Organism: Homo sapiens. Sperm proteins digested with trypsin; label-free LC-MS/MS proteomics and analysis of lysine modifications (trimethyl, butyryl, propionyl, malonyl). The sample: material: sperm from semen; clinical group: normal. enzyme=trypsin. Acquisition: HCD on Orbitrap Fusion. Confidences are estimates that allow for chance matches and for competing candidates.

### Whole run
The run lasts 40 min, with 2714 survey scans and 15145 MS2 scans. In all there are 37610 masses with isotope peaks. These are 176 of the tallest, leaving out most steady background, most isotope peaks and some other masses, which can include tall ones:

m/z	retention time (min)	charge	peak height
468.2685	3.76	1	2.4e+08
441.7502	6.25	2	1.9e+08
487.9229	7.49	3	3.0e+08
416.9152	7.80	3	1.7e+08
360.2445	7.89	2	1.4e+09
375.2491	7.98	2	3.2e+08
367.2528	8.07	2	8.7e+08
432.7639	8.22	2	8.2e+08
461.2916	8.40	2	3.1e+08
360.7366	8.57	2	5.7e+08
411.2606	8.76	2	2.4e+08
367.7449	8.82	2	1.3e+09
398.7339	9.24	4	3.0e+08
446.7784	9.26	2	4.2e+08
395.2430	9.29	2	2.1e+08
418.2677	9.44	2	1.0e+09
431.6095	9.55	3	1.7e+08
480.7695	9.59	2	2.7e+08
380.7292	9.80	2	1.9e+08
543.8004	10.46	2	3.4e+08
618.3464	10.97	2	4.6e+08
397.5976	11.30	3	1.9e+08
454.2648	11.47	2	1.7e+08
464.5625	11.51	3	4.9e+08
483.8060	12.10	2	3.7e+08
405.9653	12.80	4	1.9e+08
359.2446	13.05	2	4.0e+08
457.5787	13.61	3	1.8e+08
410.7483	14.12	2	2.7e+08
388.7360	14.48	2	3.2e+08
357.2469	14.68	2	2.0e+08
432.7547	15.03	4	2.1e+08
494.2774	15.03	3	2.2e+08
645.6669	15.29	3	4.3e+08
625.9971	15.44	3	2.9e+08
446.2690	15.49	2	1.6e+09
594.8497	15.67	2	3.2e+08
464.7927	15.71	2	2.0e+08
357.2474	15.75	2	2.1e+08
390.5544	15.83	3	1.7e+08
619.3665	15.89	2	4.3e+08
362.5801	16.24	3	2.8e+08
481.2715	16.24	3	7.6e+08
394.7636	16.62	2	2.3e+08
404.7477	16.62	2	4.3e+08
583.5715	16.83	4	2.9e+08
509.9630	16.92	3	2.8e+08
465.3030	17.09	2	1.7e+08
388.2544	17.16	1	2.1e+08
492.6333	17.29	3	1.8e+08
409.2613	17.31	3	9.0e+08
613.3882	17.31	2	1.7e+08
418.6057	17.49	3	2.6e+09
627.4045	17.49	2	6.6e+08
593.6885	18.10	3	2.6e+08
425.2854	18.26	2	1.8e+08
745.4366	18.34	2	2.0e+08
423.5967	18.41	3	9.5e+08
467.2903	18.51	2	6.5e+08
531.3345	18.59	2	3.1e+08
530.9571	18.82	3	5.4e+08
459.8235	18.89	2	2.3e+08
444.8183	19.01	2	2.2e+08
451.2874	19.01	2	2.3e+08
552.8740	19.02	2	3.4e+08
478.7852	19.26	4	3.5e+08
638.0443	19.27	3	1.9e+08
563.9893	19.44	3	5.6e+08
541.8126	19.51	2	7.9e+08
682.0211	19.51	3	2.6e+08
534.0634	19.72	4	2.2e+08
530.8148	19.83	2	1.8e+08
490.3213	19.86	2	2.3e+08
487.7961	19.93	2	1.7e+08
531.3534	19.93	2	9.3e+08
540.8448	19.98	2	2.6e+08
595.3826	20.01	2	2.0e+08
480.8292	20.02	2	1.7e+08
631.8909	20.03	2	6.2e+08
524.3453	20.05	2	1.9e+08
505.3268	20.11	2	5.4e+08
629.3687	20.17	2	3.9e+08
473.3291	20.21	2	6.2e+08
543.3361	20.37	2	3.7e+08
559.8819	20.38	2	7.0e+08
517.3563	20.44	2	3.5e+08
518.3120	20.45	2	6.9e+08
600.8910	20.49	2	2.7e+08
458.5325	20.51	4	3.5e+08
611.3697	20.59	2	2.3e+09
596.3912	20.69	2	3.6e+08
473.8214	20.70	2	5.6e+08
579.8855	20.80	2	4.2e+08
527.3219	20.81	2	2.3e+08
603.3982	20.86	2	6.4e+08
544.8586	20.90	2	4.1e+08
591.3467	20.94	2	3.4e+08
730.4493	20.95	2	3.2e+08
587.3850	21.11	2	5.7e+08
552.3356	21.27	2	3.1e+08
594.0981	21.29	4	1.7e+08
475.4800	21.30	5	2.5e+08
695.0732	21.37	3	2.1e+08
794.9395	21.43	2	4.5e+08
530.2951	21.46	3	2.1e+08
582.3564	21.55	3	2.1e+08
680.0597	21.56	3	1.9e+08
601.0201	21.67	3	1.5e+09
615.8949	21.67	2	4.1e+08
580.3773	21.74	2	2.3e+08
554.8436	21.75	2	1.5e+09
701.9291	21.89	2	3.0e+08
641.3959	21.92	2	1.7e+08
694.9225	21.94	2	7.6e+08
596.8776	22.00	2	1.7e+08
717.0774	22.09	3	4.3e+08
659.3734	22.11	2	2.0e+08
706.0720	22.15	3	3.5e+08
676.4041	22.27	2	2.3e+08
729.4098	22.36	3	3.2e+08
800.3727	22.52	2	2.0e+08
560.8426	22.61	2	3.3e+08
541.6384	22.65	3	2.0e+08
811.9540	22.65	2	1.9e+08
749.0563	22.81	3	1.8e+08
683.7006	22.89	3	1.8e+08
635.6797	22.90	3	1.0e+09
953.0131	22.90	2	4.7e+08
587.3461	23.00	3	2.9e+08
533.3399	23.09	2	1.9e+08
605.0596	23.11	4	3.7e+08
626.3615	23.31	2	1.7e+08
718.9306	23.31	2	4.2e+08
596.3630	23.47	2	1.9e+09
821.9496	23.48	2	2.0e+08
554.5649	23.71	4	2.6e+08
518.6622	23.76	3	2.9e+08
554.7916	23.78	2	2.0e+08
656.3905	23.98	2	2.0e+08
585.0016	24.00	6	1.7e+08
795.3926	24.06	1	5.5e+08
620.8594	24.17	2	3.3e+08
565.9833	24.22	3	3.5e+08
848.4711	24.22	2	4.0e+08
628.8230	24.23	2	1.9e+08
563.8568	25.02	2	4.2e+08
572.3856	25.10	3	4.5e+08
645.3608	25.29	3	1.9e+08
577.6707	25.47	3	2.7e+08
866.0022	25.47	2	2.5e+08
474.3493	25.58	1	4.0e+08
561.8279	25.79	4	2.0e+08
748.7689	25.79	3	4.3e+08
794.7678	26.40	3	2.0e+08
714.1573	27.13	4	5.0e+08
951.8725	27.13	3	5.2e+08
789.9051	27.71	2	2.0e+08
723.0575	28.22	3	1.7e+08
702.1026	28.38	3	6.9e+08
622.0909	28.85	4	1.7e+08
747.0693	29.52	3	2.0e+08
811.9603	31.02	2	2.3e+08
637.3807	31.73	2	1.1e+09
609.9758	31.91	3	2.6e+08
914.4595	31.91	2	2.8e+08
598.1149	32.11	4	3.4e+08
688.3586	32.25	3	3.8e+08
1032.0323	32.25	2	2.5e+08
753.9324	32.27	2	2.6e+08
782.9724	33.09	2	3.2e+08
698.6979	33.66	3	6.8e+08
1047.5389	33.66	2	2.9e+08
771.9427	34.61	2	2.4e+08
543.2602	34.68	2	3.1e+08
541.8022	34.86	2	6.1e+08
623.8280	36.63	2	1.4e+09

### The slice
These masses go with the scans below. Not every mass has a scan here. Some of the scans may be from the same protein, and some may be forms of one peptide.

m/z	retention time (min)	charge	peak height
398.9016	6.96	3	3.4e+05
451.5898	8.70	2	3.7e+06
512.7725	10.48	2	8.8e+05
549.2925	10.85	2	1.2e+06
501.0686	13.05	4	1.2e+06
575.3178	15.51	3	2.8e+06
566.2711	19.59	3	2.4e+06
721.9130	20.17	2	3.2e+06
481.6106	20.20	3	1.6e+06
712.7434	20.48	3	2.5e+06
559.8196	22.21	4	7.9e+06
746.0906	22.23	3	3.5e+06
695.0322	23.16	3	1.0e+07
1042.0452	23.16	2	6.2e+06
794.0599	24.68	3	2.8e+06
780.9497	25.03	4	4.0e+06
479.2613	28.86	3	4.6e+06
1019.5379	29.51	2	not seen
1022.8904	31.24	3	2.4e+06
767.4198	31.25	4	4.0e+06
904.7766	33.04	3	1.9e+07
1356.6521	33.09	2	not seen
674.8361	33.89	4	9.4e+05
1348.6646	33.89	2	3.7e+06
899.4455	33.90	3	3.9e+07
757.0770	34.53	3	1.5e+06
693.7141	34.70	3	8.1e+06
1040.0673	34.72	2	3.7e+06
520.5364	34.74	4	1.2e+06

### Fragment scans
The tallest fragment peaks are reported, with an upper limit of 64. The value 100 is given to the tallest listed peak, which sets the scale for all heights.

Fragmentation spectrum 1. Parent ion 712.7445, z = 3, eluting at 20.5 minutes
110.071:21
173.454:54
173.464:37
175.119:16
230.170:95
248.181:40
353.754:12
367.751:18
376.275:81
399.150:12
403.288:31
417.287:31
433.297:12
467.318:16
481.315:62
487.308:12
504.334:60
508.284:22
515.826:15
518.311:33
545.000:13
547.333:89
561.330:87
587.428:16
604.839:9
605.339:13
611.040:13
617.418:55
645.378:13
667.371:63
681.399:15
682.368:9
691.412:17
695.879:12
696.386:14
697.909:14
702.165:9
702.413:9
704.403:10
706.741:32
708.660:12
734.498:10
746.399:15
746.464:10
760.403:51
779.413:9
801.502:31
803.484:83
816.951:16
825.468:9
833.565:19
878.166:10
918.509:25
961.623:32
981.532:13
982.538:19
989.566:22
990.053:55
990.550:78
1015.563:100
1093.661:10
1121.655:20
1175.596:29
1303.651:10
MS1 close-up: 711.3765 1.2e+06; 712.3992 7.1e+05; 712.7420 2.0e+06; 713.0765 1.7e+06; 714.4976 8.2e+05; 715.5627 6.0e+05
Assignments:
230.170 cleaved tag
367.751 b2++
376.275 y1
399.150 PDGE internal
417.287 b3++
481.315 b4++
487.308 y2-NH3
504.334 y2
508.284 y7++
561.330 b5++
587.428 b1
617.418 y3
667.371 b7++
695.879 b8++
696.386 b8++ M+1
706.741 precursor-H2O+++
734.498 b2
746.464 y4
760.403 b9++
803.484 y5
816.951 b10++
833.565 b3
918.509 y6
961.623 b4
1015.563 y7
1093.661 a5
1121.655 b5
1175.596 y8
1303.651 y9
ID: [TMT6plex]-K[TMT6plex]FVQC[Carbamidomethyl]PDGELQK[TMT6plex], confident

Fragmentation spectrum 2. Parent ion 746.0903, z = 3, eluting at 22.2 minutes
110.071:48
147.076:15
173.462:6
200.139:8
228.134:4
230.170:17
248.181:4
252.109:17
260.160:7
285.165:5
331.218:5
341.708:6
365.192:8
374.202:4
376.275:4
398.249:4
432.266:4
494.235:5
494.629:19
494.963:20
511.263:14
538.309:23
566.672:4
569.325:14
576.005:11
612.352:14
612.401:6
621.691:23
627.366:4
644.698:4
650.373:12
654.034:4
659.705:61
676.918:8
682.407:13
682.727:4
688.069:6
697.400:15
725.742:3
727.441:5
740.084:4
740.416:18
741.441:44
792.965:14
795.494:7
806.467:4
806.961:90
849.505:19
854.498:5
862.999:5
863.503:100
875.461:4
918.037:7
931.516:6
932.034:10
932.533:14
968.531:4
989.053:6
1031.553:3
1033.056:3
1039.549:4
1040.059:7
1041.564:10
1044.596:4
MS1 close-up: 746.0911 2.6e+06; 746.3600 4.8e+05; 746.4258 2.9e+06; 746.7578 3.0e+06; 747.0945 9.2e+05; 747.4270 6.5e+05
Assignments:
110.071 imm. H
147.076 y1
200.139 NL-CO internal
228.134 NL internal
230.170 cleaved tag
252.109 HN internal
260.160 y2
285.165 b3++
331.218 b1
341.708 b4++
365.192 IHN internal
374.202 y3
398.249 b5++
432.266 b2
494.235 y4-NH3
511.263 y4
569.325 b3
612.401 b7++
676.918 b8++
682.407 b4
740.084 precursor-H2O+++
740.416 precursor-NH3+++
741.441 b9++
795.494 b5
806.961 b10++
854.498 b11-H2O++
863.503 b11++
932.034 b12++
932.533 b12++ M+1
989.053 b13++
ID: [TMT6plex]-TTHLIAK[TMT6plex]EEMIHNLQ, confident

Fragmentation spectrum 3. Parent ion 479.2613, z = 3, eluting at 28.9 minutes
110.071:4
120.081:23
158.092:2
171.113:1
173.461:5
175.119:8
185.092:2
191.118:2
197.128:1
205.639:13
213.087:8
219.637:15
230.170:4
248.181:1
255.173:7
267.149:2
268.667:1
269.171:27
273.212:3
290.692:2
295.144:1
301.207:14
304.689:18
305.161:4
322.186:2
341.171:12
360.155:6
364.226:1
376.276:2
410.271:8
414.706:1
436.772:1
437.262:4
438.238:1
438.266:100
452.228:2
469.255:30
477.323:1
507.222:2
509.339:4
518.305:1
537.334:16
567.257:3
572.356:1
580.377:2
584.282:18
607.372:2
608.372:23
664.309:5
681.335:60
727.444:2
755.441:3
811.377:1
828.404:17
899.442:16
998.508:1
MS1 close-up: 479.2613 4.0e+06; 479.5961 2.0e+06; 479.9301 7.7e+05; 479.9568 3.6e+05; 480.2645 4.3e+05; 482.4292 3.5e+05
Assignments:
110.071 imm. H
120.081 imm. F
158.092 y1-NH3
171.113 VA internal
175.119 y1
185.092 PD-CO internal
213.087 PD internal
219.637 b2++
230.170 cleaved tag
267.149 FF-CO internal
269.171 b3++
273.212 a1
295.144 FF internal
301.207 b1
304.689 b4++
305.161 y2-NH3
322.186 y2
341.171 y5++
360.155 FPD internal
410.271 a2
414.706 y6++
438.266 b2
452.228 y3-NH3
469.255 y3
507.222 FPDF internal
509.339 a3
537.334 b3
567.257 y4-NH3
580.377 a4
584.282 y4
608.372 b4
664.309 y5-NH3
681.335 y5
727.444 a5
755.441 b5
811.377 y6-NH3
828.404 y6
899.442 y7
998.508 y8
ID: [TMT6plex]-AHVAFPDFFR, confident

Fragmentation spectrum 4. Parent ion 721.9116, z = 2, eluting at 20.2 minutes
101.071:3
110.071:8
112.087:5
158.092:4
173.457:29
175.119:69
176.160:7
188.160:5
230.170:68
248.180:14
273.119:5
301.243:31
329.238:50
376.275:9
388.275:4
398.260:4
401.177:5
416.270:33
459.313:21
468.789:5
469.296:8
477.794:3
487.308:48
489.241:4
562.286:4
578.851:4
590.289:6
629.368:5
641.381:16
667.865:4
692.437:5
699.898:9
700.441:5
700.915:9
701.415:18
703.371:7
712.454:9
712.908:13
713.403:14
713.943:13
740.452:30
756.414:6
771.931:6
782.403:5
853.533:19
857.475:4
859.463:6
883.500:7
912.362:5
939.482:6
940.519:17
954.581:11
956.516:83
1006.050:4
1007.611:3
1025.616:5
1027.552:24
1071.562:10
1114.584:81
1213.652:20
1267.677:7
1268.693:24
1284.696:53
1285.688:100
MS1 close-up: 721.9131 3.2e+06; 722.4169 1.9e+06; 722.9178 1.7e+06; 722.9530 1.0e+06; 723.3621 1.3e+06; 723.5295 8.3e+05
Assignments:
101.071 imm. Q
112.087 imm. R-NH3
158.092 y1-NH3
175.119 y1
230.170 cleaved tag
273.119 y2-NH3
301.243 a1
329.238 b1
388.275 a2
398.260 b2-H2O
401.177 y3-NH3
416.270 b2
459.313 a3
469.296 b3-H2O
487.308 b3
489.241 y4
590.289 y5
641.381 b5
703.371 y6
712.454 a6
712.908 precursor-H2O++
713.403 precursor-NH3++
740.452 b6
853.533 b7
859.463 y8
939.482 y9-NH3
954.581 b8
956.516 y9
1007.611 b9-H2O
1025.616 b9
1027.552 y10
1114.584 y11
1268.693 b11
ID: [TMT6plex]-VSAPGVLTAQDR, confident

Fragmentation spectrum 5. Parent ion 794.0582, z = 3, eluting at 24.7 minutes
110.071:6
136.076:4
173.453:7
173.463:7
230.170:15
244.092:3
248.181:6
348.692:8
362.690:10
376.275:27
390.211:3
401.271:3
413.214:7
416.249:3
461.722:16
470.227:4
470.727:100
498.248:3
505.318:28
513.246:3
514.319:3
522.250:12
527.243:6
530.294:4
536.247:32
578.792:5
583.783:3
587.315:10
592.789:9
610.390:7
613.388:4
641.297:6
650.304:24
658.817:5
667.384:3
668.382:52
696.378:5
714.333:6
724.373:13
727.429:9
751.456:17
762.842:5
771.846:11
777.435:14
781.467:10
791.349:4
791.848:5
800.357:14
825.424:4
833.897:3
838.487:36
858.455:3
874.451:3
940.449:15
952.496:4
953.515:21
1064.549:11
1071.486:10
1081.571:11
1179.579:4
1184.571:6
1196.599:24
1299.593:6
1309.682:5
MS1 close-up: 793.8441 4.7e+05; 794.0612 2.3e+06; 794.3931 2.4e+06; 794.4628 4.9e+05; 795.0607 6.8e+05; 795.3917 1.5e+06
Assignments:
110.071 imm. H
136.076 imm. Y
230.170 cleaved tag
244.092 DQ internal
362.690 b4++
376.275 y1
413.214 b5++
416.249 b1
461.722 b6-H2O++
470.727 b6++
505.318 y2
527.243 b7-H2O++
530.294 b2
536.247 b7++
583.783 b8-H2O++
587.315 b3
592.789 b8++
641.297 b9-H2O++
650.304 b9++
668.382 y3
696.378 a4
714.333 b10++
724.373 b4
762.842 b11-H2O++
771.846 b11++
781.467 y4
791.349 b12-H2O++
791.848 b12-NH3++
800.357 b12++
825.424 b5
838.487 y5
940.449 b6
953.515 y6
1064.549 y7-NH3
1071.486 b7
1081.571 y7
1179.579 y8-NH3
1184.571 b8
1196.599 y8
1299.593 b9
1309.682 y9
ID: [TMT6plex]-WNGHTDMIDQDGLYEK[TMT6plex], confident

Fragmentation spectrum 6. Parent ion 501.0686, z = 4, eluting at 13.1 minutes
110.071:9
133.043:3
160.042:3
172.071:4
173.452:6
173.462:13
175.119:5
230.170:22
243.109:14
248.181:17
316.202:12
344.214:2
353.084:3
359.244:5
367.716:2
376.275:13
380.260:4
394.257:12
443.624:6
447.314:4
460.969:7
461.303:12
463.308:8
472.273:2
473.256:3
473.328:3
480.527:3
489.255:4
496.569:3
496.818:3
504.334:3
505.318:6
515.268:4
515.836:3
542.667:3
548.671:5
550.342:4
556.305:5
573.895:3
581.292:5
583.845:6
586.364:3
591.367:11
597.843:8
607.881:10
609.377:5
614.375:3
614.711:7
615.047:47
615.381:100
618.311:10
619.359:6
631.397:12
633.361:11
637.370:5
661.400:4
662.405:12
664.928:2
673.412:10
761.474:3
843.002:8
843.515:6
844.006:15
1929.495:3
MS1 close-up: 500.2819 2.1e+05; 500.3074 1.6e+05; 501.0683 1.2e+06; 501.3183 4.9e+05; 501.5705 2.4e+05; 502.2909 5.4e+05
Assignments:
230.170 cleaved tag
376.275 y1
394.257 b3++
443.624 b6+++
496.569 precursor-H2O++++
496.818 precursor-H2O++++ M+1
505.318 y2
515.836 y5++
542.667 b9+++
550.342 y6-H2O++
607.881 y7++
664.928 b6++
673.412 y4
ID: [TMT6plex]-AK[TMT6plex]EPSK[TMT6plex]PAEK[TMT6plex], probable

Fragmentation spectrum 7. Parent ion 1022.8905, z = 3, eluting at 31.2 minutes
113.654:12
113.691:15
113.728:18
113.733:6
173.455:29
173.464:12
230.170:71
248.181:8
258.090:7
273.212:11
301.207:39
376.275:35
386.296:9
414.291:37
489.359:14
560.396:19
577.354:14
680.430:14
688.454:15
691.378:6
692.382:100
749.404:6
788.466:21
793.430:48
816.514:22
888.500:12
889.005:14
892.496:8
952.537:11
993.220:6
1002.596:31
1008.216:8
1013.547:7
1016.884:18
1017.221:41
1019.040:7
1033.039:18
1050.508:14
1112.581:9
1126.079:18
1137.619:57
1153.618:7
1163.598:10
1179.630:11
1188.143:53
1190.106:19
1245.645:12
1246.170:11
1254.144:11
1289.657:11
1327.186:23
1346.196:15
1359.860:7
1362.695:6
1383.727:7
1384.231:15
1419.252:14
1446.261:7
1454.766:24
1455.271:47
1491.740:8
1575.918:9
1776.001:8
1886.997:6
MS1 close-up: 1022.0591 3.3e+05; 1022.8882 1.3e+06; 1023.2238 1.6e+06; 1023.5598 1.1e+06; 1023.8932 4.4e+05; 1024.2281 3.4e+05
Assignments:
230.170 cleaved tag
258.090 PC[Carbamidomethyl] internal
273.212 a1
301.207 b1
376.275 y1
386.296 a2
414.291 b2
489.359 y2
560.396 y3
577.354 b3
680.430 y7++
688.454 y4
692.382 b4
788.466 y9++
793.430 b5
816.514 y5
888.500 y11++
889.005 y11++ M+1
952.537 y12++
1002.596 y6
1016.884 precursor-H2O+++
1017.221 precursor-NH3+++
1033.039 b14++
1050.508 b7
1126.079 b15++
1137.619 y15++
1163.598 b8
1179.630 y16-NH3++
1188.143 y16++
1190.106 b16++
1245.645 y17++
1254.144 b17++
1289.657 b18++
1327.186 y18++
1346.196 b19++
1359.860 y7
1362.695 b10
1383.727 y19++
1384.231 y19++ M+1
1491.740 b11
1575.918 y9
1776.001 y11
ID: [TMT6plex]-AIYDTPC[Carbamidomethyl]IQAESEK[TMT6plex]WQQALK[TMT6plex], confident

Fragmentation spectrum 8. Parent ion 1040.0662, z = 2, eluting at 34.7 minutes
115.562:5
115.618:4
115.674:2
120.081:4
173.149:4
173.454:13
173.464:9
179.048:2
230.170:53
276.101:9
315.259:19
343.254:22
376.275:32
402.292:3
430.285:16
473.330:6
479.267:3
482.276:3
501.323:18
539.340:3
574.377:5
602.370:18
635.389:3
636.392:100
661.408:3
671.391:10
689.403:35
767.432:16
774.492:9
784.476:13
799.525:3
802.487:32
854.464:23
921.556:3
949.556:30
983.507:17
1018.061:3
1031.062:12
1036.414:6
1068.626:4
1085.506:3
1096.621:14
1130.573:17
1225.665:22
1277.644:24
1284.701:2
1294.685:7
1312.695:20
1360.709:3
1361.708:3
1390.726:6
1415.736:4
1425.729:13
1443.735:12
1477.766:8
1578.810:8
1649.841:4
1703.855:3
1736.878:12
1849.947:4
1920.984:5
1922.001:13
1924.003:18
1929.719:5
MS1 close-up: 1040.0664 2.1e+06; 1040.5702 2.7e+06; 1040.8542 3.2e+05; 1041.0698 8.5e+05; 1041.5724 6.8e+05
Assignments:
120.081 imm. F
230.170 cleaved tag
315.259 a1
343.254 b1
376.275 y1
402.292 a2
430.285 b2
473.330 a3
501.323 b3
539.340 y2
574.377 a4
602.370 b4
636.392 y3
661.408 a5
671.391 b5-H2O
689.403 b5
767.432 y4
774.492 a6
784.476 b6-H2O
802.487 b6
854.464 y5
921.556 a7
949.556 b7
983.507 y6
1031.062 precursor-H2O++
1068.626 a8
1096.621 b8
1130.573 y7
1225.665 b9
1277.644 y8
1284.701 a10
1294.685 b10-H2O
1312.695 b10
1390.726 y9
1415.736 a11
1425.729 b11-H2O
1443.735 b11
1477.766 y10
1578.810 y11
1649.841 y12
1703.855 b13
1736.878 y13
ID: [TMT6plex]-ISATSIFFESMPYK[TMT6plex], confident

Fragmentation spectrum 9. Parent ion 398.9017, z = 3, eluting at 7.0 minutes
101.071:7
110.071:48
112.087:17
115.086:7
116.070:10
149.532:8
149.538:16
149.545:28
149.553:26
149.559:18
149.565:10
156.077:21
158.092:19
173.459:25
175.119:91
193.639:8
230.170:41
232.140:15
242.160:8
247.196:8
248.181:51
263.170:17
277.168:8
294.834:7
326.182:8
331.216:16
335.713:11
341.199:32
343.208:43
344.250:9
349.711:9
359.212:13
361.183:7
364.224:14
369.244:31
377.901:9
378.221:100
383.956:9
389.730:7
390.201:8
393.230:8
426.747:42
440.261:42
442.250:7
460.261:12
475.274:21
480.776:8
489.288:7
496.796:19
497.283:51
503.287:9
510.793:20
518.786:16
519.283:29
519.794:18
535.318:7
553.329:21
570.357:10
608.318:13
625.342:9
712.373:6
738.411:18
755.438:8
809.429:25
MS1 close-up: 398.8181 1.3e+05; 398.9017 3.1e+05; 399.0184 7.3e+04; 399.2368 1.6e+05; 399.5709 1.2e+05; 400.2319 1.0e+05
Assignments:
101.071 imm. Q
112.087 imm. R-NH3
158.092 y1-NH3
175.119 y1
193.639 b1++
230.170 cleaved tag
277.168 b3-NH3++
326.182 y3-NH3
341.199 b4-NH3++
343.208 y3
349.711 b4++
378.221 b5++
393.230 precursor-NH3+++
426.747 b6++
440.261 y4
475.274 b7++
497.283 y5
510.793 b8++
553.329 b3-NH3
570.357 b3
608.318 y6-NH3
625.342 y6
712.373 y7
738.411 b5-NH3
755.438 b5
809.429 y8
ID: [TMT6plex]-RPSQGPPAR, confident

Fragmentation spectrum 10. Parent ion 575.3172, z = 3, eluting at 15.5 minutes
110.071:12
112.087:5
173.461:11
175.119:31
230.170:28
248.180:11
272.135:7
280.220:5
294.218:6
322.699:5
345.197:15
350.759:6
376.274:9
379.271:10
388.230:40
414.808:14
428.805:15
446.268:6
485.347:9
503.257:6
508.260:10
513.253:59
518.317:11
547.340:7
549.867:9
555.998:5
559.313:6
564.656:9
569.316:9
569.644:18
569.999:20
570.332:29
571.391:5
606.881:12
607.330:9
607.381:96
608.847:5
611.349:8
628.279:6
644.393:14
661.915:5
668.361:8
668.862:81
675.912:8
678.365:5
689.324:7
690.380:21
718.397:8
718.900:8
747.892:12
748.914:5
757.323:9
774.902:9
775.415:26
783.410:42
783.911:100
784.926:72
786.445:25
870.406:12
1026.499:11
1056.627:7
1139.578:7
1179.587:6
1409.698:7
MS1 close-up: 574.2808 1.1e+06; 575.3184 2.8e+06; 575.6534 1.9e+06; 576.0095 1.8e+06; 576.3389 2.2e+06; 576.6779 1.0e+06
Assignments:
112.087 imm. R-NH3
175.119 y1
230.170 cleaved tag
272.135 y2-NH3
345.197 b1
388.230 y3
503.257 y4
508.260 b2
518.317 b5++
559.313 y8++
569.316 precursor-H2O+++
569.644 precursor-NH3+++
607.330 b3
608.847 y9++
611.349 b7++
668.862 b8++
678.365 b4
689.324 y6
690.380 y10++
718.397 b9++
718.900 b9++ M+1
775.415 b10++
ID: [TMT6plex]-DYVAK[TMT6plex]GEDVNR, confident

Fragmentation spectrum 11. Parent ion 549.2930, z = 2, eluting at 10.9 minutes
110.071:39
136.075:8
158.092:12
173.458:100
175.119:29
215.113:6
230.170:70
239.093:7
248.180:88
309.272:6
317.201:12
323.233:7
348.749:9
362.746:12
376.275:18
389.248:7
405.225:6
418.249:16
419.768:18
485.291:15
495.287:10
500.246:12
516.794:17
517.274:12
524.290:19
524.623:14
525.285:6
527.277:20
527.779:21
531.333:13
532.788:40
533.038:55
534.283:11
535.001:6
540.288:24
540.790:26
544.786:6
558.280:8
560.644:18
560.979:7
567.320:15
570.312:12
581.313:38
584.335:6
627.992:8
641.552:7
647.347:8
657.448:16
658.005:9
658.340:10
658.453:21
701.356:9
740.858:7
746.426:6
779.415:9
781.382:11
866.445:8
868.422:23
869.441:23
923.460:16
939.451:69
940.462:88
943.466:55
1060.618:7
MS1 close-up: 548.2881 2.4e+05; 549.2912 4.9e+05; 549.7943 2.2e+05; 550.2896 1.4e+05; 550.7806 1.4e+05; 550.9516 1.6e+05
Assignments:
136.075 imm. Y
158.092 y1-NH3
175.119 y1
215.113 y2-NH3
230.170 cleaved tag
317.201 b1
418.249 b2
500.246 y5-NH3
517.274 y5
540.288 precursor-H2O++
540.790 precursor-H2O++ M+1
581.313 b3
779.415 b5
781.382 y7
866.445 b6
923.460 b7
ID: [TMT6plex]-STYPTSGR, confident

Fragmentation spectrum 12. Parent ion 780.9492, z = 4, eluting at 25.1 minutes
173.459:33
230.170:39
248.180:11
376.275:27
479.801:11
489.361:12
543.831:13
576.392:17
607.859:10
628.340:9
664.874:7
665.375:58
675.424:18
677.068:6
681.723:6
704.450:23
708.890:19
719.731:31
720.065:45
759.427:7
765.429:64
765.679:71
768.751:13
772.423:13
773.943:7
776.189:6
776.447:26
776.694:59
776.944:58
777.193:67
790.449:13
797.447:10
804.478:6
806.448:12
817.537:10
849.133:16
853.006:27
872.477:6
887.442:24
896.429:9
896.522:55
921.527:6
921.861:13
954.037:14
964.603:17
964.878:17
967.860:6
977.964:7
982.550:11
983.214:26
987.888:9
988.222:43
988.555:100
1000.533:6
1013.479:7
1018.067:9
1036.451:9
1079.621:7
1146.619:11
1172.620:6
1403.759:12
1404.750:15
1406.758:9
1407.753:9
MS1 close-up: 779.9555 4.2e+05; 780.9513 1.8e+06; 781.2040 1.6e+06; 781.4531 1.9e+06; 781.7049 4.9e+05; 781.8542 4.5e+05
Assignments:
230.170 cleaved tag
376.275 y1
479.801 b4++
489.361 y2
543.831 b5++
576.392 y3
607.859 b6++
665.375 b7++
704.450 y4
708.890 b8++
719.731 b13+++
720.065 b13+++ M+1
768.751 b14+++
776.447 precursor-H2O++++
776.694 precursor-NH3++++
776.944 precursor-NH3++++ M+1
777.193 precursor-NH3++++ M+2
804.478 y10++
806.448 b15+++
817.537 y5
849.133 b16+++
853.006 y11++
896.522 y12++
921.527 y18+++
921.861 y18+++ M+1
954.037 y13++
964.603 y6
1018.067 y14++
1079.621 y7
1146.619 y16++
ID: [TMT6plex]-ELK[TMT6plex]EQQDSPGNK[TMT6plex]DFLQSLK[TMT6plex], confident

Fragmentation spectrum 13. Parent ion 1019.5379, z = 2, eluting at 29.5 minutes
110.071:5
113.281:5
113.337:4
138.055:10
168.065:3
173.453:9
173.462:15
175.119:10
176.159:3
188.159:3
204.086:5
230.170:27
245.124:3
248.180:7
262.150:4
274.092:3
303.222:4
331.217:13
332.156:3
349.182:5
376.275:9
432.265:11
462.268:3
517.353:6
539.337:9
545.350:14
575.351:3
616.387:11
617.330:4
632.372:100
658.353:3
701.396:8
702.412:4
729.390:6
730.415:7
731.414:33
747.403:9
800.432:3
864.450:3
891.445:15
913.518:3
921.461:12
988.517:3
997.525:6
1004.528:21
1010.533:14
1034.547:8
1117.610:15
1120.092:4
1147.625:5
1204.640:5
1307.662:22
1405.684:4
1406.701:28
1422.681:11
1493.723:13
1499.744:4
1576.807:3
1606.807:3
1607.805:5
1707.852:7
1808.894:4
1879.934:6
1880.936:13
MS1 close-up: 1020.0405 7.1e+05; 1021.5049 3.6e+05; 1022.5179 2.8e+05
Assignments:
175.119 y1
230.170 cleaved tag
245.124 y2-NH3
262.150 y2
303.222 a1
331.217 b1
332.156 y3-NH3
349.182 y3
432.265 b2
462.268 y4
517.353 a3
545.350 b3
575.351 y5
616.387 b4
632.372 y6
729.390 y7-H2O
731.414 b5
747.403 y7
891.445 b6
921.461 y9
1004.528 b7
1010.533 precursor-H2O++
1034.547 y10
1117.610 b8
1147.625 y11
1204.640 b9
1307.662 y12
1406.701 b11
1422.681 y13
1493.723 y14
1576.807 b13
1606.807 y15
1607.805 y15 M+1
1707.852 y16
ID: [TMT6plex]-TTLADC[Carbamidomethyl]LISSN[Deamidated]GIISSR, confident

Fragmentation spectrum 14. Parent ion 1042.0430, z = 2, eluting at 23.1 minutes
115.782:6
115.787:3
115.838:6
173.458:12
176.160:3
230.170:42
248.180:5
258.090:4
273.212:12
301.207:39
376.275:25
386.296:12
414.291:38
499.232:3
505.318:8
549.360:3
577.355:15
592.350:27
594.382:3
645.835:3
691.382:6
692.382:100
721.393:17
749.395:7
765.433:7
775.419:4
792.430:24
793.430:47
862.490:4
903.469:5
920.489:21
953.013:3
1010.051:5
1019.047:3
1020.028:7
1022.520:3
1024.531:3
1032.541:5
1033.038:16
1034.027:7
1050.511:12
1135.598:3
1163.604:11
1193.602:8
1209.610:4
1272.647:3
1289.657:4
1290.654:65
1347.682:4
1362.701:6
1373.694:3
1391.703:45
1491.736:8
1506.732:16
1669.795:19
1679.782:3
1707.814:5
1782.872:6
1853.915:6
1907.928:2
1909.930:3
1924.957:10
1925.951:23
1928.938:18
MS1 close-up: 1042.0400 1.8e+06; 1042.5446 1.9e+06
Relative to scan 7, this peptide measures about 983.58 Da lighter. The peaks in common include that scan's b3, b4, b5, b7, b8, b10, b11 and y1. Shifted by that mass, divided by the ion's charge: that scan's y9 to 592.350 (y3 here), y11 to 792.430 (y5 here), y15++ to 645.835 (y9++ here).
Assignments:
230.170 cleaved tag
258.090 PC[Carbamidomethyl] internal
273.212 a1
301.207 b1
376.275 y1
386.296 a2
414.291 b2
499.232 PC[Carbamidomethyl]IQ internal
505.318 y2
549.360 a3
577.355 b3
592.350 y3
645.835 y9++
692.382 b4
721.393 y4
765.433 a5
775.419 b5-H2O
792.430 y5
793.430 b5
903.469 y6-NH3
920.489 y6
1022.520 a7
1033.038 precursor-H2O++
1050.511 b7
1135.598 a8
1163.604 b8
1193.602 y8
1272.647 y9-H2O
1290.654 y9
1362.701 b10
1373.694 y10-H2O
1391.703 y10
1491.736 b11
1506.732 y11
1669.795 y12
1707.814 b13
1782.872 y13
ID: [TMT6plex]-AIYDTPC[Carbamidomethyl]IQAESEK[TMT6plex], confident

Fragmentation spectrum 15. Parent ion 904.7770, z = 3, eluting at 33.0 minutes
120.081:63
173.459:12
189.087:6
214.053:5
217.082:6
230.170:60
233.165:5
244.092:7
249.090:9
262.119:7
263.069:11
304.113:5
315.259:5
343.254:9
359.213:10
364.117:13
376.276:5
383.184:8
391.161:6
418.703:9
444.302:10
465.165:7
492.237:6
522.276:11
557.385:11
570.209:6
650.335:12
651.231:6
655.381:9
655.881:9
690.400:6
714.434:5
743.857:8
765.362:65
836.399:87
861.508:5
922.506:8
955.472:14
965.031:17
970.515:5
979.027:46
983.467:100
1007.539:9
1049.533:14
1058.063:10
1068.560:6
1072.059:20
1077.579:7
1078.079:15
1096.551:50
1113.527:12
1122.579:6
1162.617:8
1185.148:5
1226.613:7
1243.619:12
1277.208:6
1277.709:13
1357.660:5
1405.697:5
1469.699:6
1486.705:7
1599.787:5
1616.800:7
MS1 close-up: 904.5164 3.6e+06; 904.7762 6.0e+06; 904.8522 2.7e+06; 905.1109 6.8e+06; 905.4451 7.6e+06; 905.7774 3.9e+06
Assignments:
120.081 imm. F
189.087 y2-H2O
217.082 DT internal
230.170 cleaved tag
244.092 QD internal
249.090 TM[Oxidation] internal
262.119 FN internal
263.069 M[Oxidation]D internal
304.113 y3-H2O
359.213 b1
364.117 TM[Oxidation]D internal
391.161 FNE internal
465.165 TM[Oxidation]DT internal
522.276 b2
570.209 y5
650.335 b3
714.434 NELK[TMT6plex] internal
765.362 b4
836.399 b5
955.472 a6
970.515 b12-NH3++
979.027 b12++
983.467 b6
1007.539 b13++
1049.533 y8-CH4SO
1068.560 a7
1072.059 b14++
1096.551 b7
1113.527 y8
1122.579 b15++
1162.617 y9-CH4SO
1226.613 y9
1243.619 b8
1357.660 b9
1405.697 y11-CH4SO
1469.699 y11
1486.705 b10
1599.787 b11
ID: [TMT6plex]-EYQDAFLFNELK[TMT6plex]GETM[Oxidation]DTS, confident

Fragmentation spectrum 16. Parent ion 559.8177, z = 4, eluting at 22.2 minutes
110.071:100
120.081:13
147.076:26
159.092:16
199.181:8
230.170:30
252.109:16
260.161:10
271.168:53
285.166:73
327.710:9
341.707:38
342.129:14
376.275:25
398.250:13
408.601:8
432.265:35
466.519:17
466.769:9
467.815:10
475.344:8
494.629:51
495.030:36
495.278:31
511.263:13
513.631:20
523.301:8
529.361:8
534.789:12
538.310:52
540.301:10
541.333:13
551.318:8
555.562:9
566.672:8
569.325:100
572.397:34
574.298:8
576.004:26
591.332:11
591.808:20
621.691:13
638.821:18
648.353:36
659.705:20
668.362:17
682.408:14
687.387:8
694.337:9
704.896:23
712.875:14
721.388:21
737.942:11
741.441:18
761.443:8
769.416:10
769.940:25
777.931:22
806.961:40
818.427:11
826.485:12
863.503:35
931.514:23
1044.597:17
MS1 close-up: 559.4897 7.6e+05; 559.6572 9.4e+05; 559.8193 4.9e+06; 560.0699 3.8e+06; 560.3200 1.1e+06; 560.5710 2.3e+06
The same neutral mass as scan 2, in a different charge state and at about the same time. The peaks in common include scan 2's b4++, b5++, b9++, b10++, b11++, y1, y2 and y4.
Assignments:
110.071 imm. H
147.076 y1
230.170 cleaved tag
252.109 HN internal
260.161 y2
285.166 b3++
341.707 b4++
398.250 b5++
408.601 b7+++
432.265 b2
494.629 b9+++
511.263 y4
538.310 b10+++
541.333 a3
551.318 b3-H2O
555.562 precursor-NH3++++
569.325 b3
576.004 b11+++
621.691 b12+++
659.705 b13+++
682.408 b4
687.387 AK[TMT6plex]EE internal
712.875 y10-NH3++
721.388 y10++
741.441 b9++
769.416 y11-NH3++
777.931 y11++
806.961 b10++
863.503 b11++
ID: [TMT6plex]-TTHLIAK[TMT6plex]EEMIHNLQ, confident

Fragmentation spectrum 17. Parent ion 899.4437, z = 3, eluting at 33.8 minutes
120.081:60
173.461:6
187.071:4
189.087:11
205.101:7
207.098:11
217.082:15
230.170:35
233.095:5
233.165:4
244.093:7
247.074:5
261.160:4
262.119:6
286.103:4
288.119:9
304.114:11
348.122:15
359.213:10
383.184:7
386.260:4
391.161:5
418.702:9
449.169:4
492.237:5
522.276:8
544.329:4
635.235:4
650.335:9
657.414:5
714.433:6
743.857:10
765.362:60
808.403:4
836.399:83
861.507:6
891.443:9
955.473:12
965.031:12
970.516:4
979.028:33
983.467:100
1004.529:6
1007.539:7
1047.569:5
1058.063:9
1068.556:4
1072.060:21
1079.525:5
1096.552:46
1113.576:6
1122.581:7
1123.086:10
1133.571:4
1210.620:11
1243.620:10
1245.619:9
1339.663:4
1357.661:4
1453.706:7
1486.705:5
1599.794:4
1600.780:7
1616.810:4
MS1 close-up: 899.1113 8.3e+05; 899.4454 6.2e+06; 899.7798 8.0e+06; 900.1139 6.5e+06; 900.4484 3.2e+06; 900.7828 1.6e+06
Relative to scan 15, the neutral mass is about 16.00 Da lighter. The peaks in common include that scan's b8, b9, b10, b11, b12++, b13++, b14++ and b15++. Moved by the same mass: that scan's y9 to 1210.620, y11 to 1453.706.
Assignments:
120.081 imm. F
187.071 DA internal
189.087 y2-H2O
205.101 TM-CO internal
207.098 y2
217.082 DT internal
230.170 cleaved tag
233.095 TM internal
233.165 FL-CO internal
244.093 QD internal
247.074 MD internal
261.160 FL internal
262.119 FN internal
288.119 GET internal
304.114 y3-H2O
348.122 TMD internal
359.213 b1
391.161 FNE internal
449.169 TMDT internal
522.276 b2
544.329 K[TMT6plex]GE internal
650.335 b3
657.414 ELK[TMT6plex]G internal
714.433 NELK[TMT6plex] internal
765.362 b4
808.403 a5
836.399 b5
955.473 a6
970.516 b12-NH3++
979.028 b12++
983.467 b6
1007.539 b13++
1068.556 a7
1072.060 b14++
1079.525 b7-NH3
1096.552 b7
1113.576 b15-H2O++
1122.581 b15++
1123.086 b15++ M+1
1210.620 y9
1243.620 b8
1245.619 b17++
1339.663 y10
1357.661 b9
1453.706 y11
1486.705 b10
1599.794 b11
1600.780 y12
ID: [TMT6plex]-EYQDAFLFNELK[TMT6plex]GETMDTS, confident

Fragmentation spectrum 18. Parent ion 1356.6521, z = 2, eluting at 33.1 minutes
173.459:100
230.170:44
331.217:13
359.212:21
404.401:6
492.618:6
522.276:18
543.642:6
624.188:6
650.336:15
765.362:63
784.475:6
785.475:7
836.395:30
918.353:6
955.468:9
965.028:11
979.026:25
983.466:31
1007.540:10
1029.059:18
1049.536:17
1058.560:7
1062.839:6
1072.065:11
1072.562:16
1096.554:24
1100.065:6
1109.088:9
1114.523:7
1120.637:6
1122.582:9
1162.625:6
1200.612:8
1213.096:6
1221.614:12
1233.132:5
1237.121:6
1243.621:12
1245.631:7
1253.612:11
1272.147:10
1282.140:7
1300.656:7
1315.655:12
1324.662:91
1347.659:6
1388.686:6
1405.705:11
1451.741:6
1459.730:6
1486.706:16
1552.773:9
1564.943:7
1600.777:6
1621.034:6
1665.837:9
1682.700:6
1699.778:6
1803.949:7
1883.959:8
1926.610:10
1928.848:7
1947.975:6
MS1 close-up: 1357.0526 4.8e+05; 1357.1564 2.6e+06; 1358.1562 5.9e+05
Same neutral mass as scan 15, in a different charge state and at about the same time. Shared peaks include scan 15's b6, b7, b8, b10, b12++, b13++, b14++ and b15++.
Assignments:
230.170 cleaved tag
331.217 a1
359.212 b1
522.276 b2
650.336 b3
765.362 b4
836.395 b5
955.468 a6
979.026 b12++
983.466 b6
1007.540 b13++
1049.536 y8-CH4SO
1072.065 b14++
1072.562 b14++ M+1
1096.554 b7
1122.582 b15++
1243.621 b8
1253.612 b17++
1324.662 precursor-CH4SO++
1347.659 precursor-H2O++
1405.705 y11-CH4SO
1486.706 b10
1552.773 y12-CH4SO
1883.959 y15-CH4SO
1947.975 y15
ID: [TMT6plex]-EYQDAFLFNELK[TMT6plex]GETM[Oxidation]DTS, probable

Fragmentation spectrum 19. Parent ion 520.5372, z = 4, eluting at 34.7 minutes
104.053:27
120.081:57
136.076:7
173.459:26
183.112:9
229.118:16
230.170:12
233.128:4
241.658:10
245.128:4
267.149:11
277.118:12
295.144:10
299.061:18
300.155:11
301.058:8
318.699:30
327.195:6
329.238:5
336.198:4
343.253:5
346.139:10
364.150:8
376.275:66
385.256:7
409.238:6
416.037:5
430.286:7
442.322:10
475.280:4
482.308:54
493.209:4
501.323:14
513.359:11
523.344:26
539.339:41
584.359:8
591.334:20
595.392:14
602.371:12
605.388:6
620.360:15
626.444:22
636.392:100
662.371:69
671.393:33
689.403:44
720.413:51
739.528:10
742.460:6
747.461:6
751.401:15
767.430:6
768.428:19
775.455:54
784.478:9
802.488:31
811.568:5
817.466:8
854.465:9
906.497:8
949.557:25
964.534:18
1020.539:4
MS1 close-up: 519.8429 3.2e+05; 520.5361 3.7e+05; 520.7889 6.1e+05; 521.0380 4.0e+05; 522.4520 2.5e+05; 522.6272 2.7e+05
The same neutral mass as scan 8, in a different charge state and at about the same time. The peaks in common include scan 8's b5, b6, b7, y1, y2, y3, y4 and y5.
Assignments:
104.053 imm. M
120.081 imm. F
136.076 imm. Y
230.170 cleaved tag
267.149 FF-CO internal
277.118 FE internal
295.144 FF internal
318.699 y3++
343.253 b1
346.139 FES-H2O internal
364.150 FES internal
376.275 y1
430.286 b2
501.323 b3
539.339 y2
584.359 b4-H2O
602.371 b4
636.392 y3
671.393 b5-H2O
689.403 b5
767.430 y4
784.478 b6-H2O
802.488 b6
854.465 y5
949.557 b7
ID: [TMT6plex]-ISATSIFFESMPYK[TMT6plex], confident

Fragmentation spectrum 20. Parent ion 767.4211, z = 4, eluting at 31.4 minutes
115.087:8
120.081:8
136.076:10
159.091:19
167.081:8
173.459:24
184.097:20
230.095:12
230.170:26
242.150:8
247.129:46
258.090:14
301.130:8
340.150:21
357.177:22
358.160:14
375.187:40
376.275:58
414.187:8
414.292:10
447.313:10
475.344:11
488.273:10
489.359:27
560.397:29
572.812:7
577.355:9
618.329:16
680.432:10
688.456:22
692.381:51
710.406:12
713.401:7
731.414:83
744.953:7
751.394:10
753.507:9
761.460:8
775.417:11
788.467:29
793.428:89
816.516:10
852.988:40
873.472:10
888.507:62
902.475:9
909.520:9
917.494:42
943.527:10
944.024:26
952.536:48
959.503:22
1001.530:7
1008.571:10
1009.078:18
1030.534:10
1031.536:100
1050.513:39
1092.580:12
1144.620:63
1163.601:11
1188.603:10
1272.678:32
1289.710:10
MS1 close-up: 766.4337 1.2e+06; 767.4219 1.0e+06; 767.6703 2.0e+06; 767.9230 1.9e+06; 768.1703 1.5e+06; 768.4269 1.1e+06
The same neutral mass as scan 7, in a different charge state and at about the same time. Recurring here: scan 7's y2, y3, y4, y5, y7++, y9++, y11++ and y12++.
Assignments:
136.076 imm. Y
159.091 imm. W
230.095 PC[Carbamidomethyl]-CO internal
230.170 cleaved tag
242.150 IQ internal
258.090 PC[Carbamidomethyl] internal
376.275 y1
414.292 b2
489.359 y2
560.397 y3
577.355 b3
680.432 y7++
688.456 y4
692.381 b4
744.953 y8++
775.417 b5-H2O
788.467 y9++
793.428 b5
816.516 y5
852.988 y10++
888.507 y11++
943.527 y12-H2O++
944.024 y12-NH3++
952.536 y12++
1009.078 y13++
1050.513 b7
1163.601 b8
ID: [TMT6plex]-AIYDTPC[Carbamidomethyl]IQAESEK[TMT6plex]WQQALK[TMT6plex], confident

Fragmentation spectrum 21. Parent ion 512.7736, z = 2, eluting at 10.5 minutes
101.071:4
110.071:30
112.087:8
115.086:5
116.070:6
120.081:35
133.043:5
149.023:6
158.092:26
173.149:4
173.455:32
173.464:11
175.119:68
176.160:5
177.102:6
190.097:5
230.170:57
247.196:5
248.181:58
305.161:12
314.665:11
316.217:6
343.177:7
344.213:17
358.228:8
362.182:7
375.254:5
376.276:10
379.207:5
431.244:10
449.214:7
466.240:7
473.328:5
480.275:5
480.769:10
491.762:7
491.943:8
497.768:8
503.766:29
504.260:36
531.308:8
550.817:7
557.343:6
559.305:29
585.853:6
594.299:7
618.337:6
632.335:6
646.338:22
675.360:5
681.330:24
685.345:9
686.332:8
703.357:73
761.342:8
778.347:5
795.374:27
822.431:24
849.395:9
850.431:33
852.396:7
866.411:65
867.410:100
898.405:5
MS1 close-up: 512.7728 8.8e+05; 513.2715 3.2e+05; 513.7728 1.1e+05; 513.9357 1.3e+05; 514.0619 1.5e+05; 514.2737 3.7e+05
Assignments:
101.071 imm. Q
112.087 imm. R-NH3
120.081 imm. F
158.092 y1-NH3
175.119 y1
230.170 cleaved tag
305.161 y2-NH3
316.217 a1
344.213 b1
362.182 y3-NH3
379.207 y3
431.244 b2
449.214 y4-NH3
466.240 y4
503.766 precursor-H2O++
504.260 precursor-NH3++
531.308 a3
559.305 b3
594.299 y5
618.337 a4
646.338 b4
675.360 a5
681.330 y6
685.345 b5-H2O
686.332 b5-NH3
703.357 b5
822.431 a6
850.431 b6
ID: [TMT6plex]-NSQSGFR, confident

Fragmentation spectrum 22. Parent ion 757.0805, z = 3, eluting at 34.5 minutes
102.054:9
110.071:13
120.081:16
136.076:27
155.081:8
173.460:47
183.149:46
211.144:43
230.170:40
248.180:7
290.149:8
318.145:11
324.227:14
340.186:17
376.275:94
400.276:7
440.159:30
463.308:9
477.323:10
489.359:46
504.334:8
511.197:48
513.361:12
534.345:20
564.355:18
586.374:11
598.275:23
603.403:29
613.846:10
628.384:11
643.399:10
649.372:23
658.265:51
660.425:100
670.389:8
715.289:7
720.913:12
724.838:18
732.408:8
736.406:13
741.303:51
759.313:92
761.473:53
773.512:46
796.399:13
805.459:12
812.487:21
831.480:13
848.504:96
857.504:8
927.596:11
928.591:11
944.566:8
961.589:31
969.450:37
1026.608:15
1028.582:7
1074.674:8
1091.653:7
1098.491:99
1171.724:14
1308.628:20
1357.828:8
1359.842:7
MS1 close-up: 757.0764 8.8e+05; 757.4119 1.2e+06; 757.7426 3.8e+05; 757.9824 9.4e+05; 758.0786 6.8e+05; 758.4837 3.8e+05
Assignments:
102.054 imm. E
110.071 imm. H
120.081 imm. F
183.149 PL-CO internal
211.144 PL internal
230.170 cleaved tag
324.227 PLL internal
340.186 PLE internal
376.275 y1
440.159 b3
489.359 y2
511.197 b4
598.275 b10++
603.403 y3
643.399 y4-NH3
658.265 b5
660.425 y4
741.303 b6-H2O
759.313 b6
761.473 y5
796.399 b14-H2O++
831.480 y6-NH3
848.504 y6
944.566 y7-NH3
961.589 y7
969.450 b8
1074.674 y8
1098.491 b9
1171.724 y9
1308.628 b11
ID: [Acetyl]-MEHAFTPLEPLLSTGNLK[TMT6plex], probable

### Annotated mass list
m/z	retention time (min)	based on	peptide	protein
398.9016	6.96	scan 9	[TMT6plex]-RPSQGPPAR	TNKS1BP1
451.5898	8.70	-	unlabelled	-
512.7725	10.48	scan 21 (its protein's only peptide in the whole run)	[TMT6plex]-NSQSGFR	PLA2G6 (rests on one peptide)
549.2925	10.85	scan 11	[TMT6plex]-STYPTSGR	SI
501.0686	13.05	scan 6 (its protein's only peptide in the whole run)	[TMT6plex]-AK[TMT6plex]EPSK[TMT6plex]PAEK[TMT6plex]	NEFH (rests on one peptide)
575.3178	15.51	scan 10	[TMT6plex]-DYVAK[TMT6plex]GEDVNR	MTPN
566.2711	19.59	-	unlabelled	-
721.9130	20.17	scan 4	[TMT6plex]-VSAPGVLTAQDR	TNKS1BP1
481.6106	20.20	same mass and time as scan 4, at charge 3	[TMT6plex]-VSAPGVLTAQDR	TNKS1BP1
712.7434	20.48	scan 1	[TMT6plex]-K[TMT6plex]FVQC[Carbamidomethyl]PDGELQK[TMT6plex]	RUVBL2
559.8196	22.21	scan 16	[TMT6plex]-TTHLIAK[TMT6plex]EEMIHNLQ	PSMD12
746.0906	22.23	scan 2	[TMT6plex]-TTHLIAK[TMT6plex]EEMIHNLQ	PSMD12
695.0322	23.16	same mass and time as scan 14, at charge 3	[TMT6plex]-AIYDTPC[Carbamidomethyl]IQAESEK[TMT6plex]	PSMD12
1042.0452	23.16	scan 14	[TMT6plex]-AIYDTPC[Carbamidomethyl]IQAESEK[TMT6plex]	PSMD12
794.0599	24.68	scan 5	[TMT6plex]-WNGHTDMIDQDGLYEK[TMT6plex]	PCYOX1
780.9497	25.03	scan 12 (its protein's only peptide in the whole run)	[TMT6plex]-ELK[TMT6plex]EQQDSPGNK[TMT6plex]DFLQSLK[TMT6plex]	SERPINF2 (rests on one peptide)
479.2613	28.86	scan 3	[TMT6plex]-AHVAFPDFFR	SI
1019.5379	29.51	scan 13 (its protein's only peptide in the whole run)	[TMT6plex]-TTLADC[Carbamidomethyl]LISSN[Deamidated]GIISSR	EFL1 (rests on one peptide)
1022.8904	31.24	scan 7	[TMT6plex]-AIYDTPC[Carbamidomethyl]IQAESEK[TMT6plex]WQQALK[TMT6plex]	PSMD12
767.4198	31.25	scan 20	[TMT6plex]-AIYDTPC[Carbamidomethyl]IQAESEK[TMT6plex]WQQALK[TMT6plex]	PSMD12
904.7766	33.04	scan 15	[TMT6plex]-EYQDAFLFNELK[TMT6plex]GETM[Oxidation]DTS	RUVBL2
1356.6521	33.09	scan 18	[TMT6plex]-EYQDAFLFNELK[TMT6plex]GETM[Oxidation]DTS	RUVBL2
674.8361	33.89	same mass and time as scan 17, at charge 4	[TMT6plex]-EYQDAFLFNELK[TMT6plex]GETMDTS	RUVBL2
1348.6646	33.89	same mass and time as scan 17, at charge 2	[TMT6plex]-EYQDAFLFNELK[TMT6plex]GETMDTS	RUVBL2
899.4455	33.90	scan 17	[TMT6plex]-EYQDAFLFNELK[TMT6plex]GETMDTS	RUVBL2
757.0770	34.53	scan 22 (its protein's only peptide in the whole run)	[Acetyl]-MEHAFTPLEPLLSTGNLK[TMT6plex]	TPK1 (rests on one peptide)
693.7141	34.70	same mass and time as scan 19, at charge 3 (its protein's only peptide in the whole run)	[TMT6plex]-ISATSIFFESMPYK[TMT6plex]	SHMT1 (or a close relative) (rests on one peptide)
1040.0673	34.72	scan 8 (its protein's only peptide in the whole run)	[TMT6plex]-ISATSIFFESMPYK[TMT6plex]	SHMT1 (or a close relative) (rests on one peptide)
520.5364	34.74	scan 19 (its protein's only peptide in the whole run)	[TMT6plex]-ISATSIFFESMPYK[TMT6plex]	SHMT1 (or a close relative) (rests on one peptide)

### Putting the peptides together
- Scans 1, 15, 17 and 18: 2 peptides of RuvB-like 2 (RUVBL2, Q9Y230). These scans cover residues 223-234 and 445-463 of its 463 residues.
- Scans 2, 7, 14, 16 and 20: 3 peptides of 26S proteasome non-ATPase regulatory subunit 12 (PSMD12, O00232). These scans cover residues 249-268 and 442-456 of its 456 residues.
- Scans 3 and 11: 2 peptides of Sucrase-isomaltase, intestinal (SI, P14410). These scans cover residues 1358-1367 and 1485-1492 of its 1827 residues.
- Scans 4 and 9: 2 peptides of 182 kDa tankyrase-1-binding protein (TNKS1BP1, Q9C0C2). These scans cover residues 812-823 and 1543-1551 of its 1729 residues.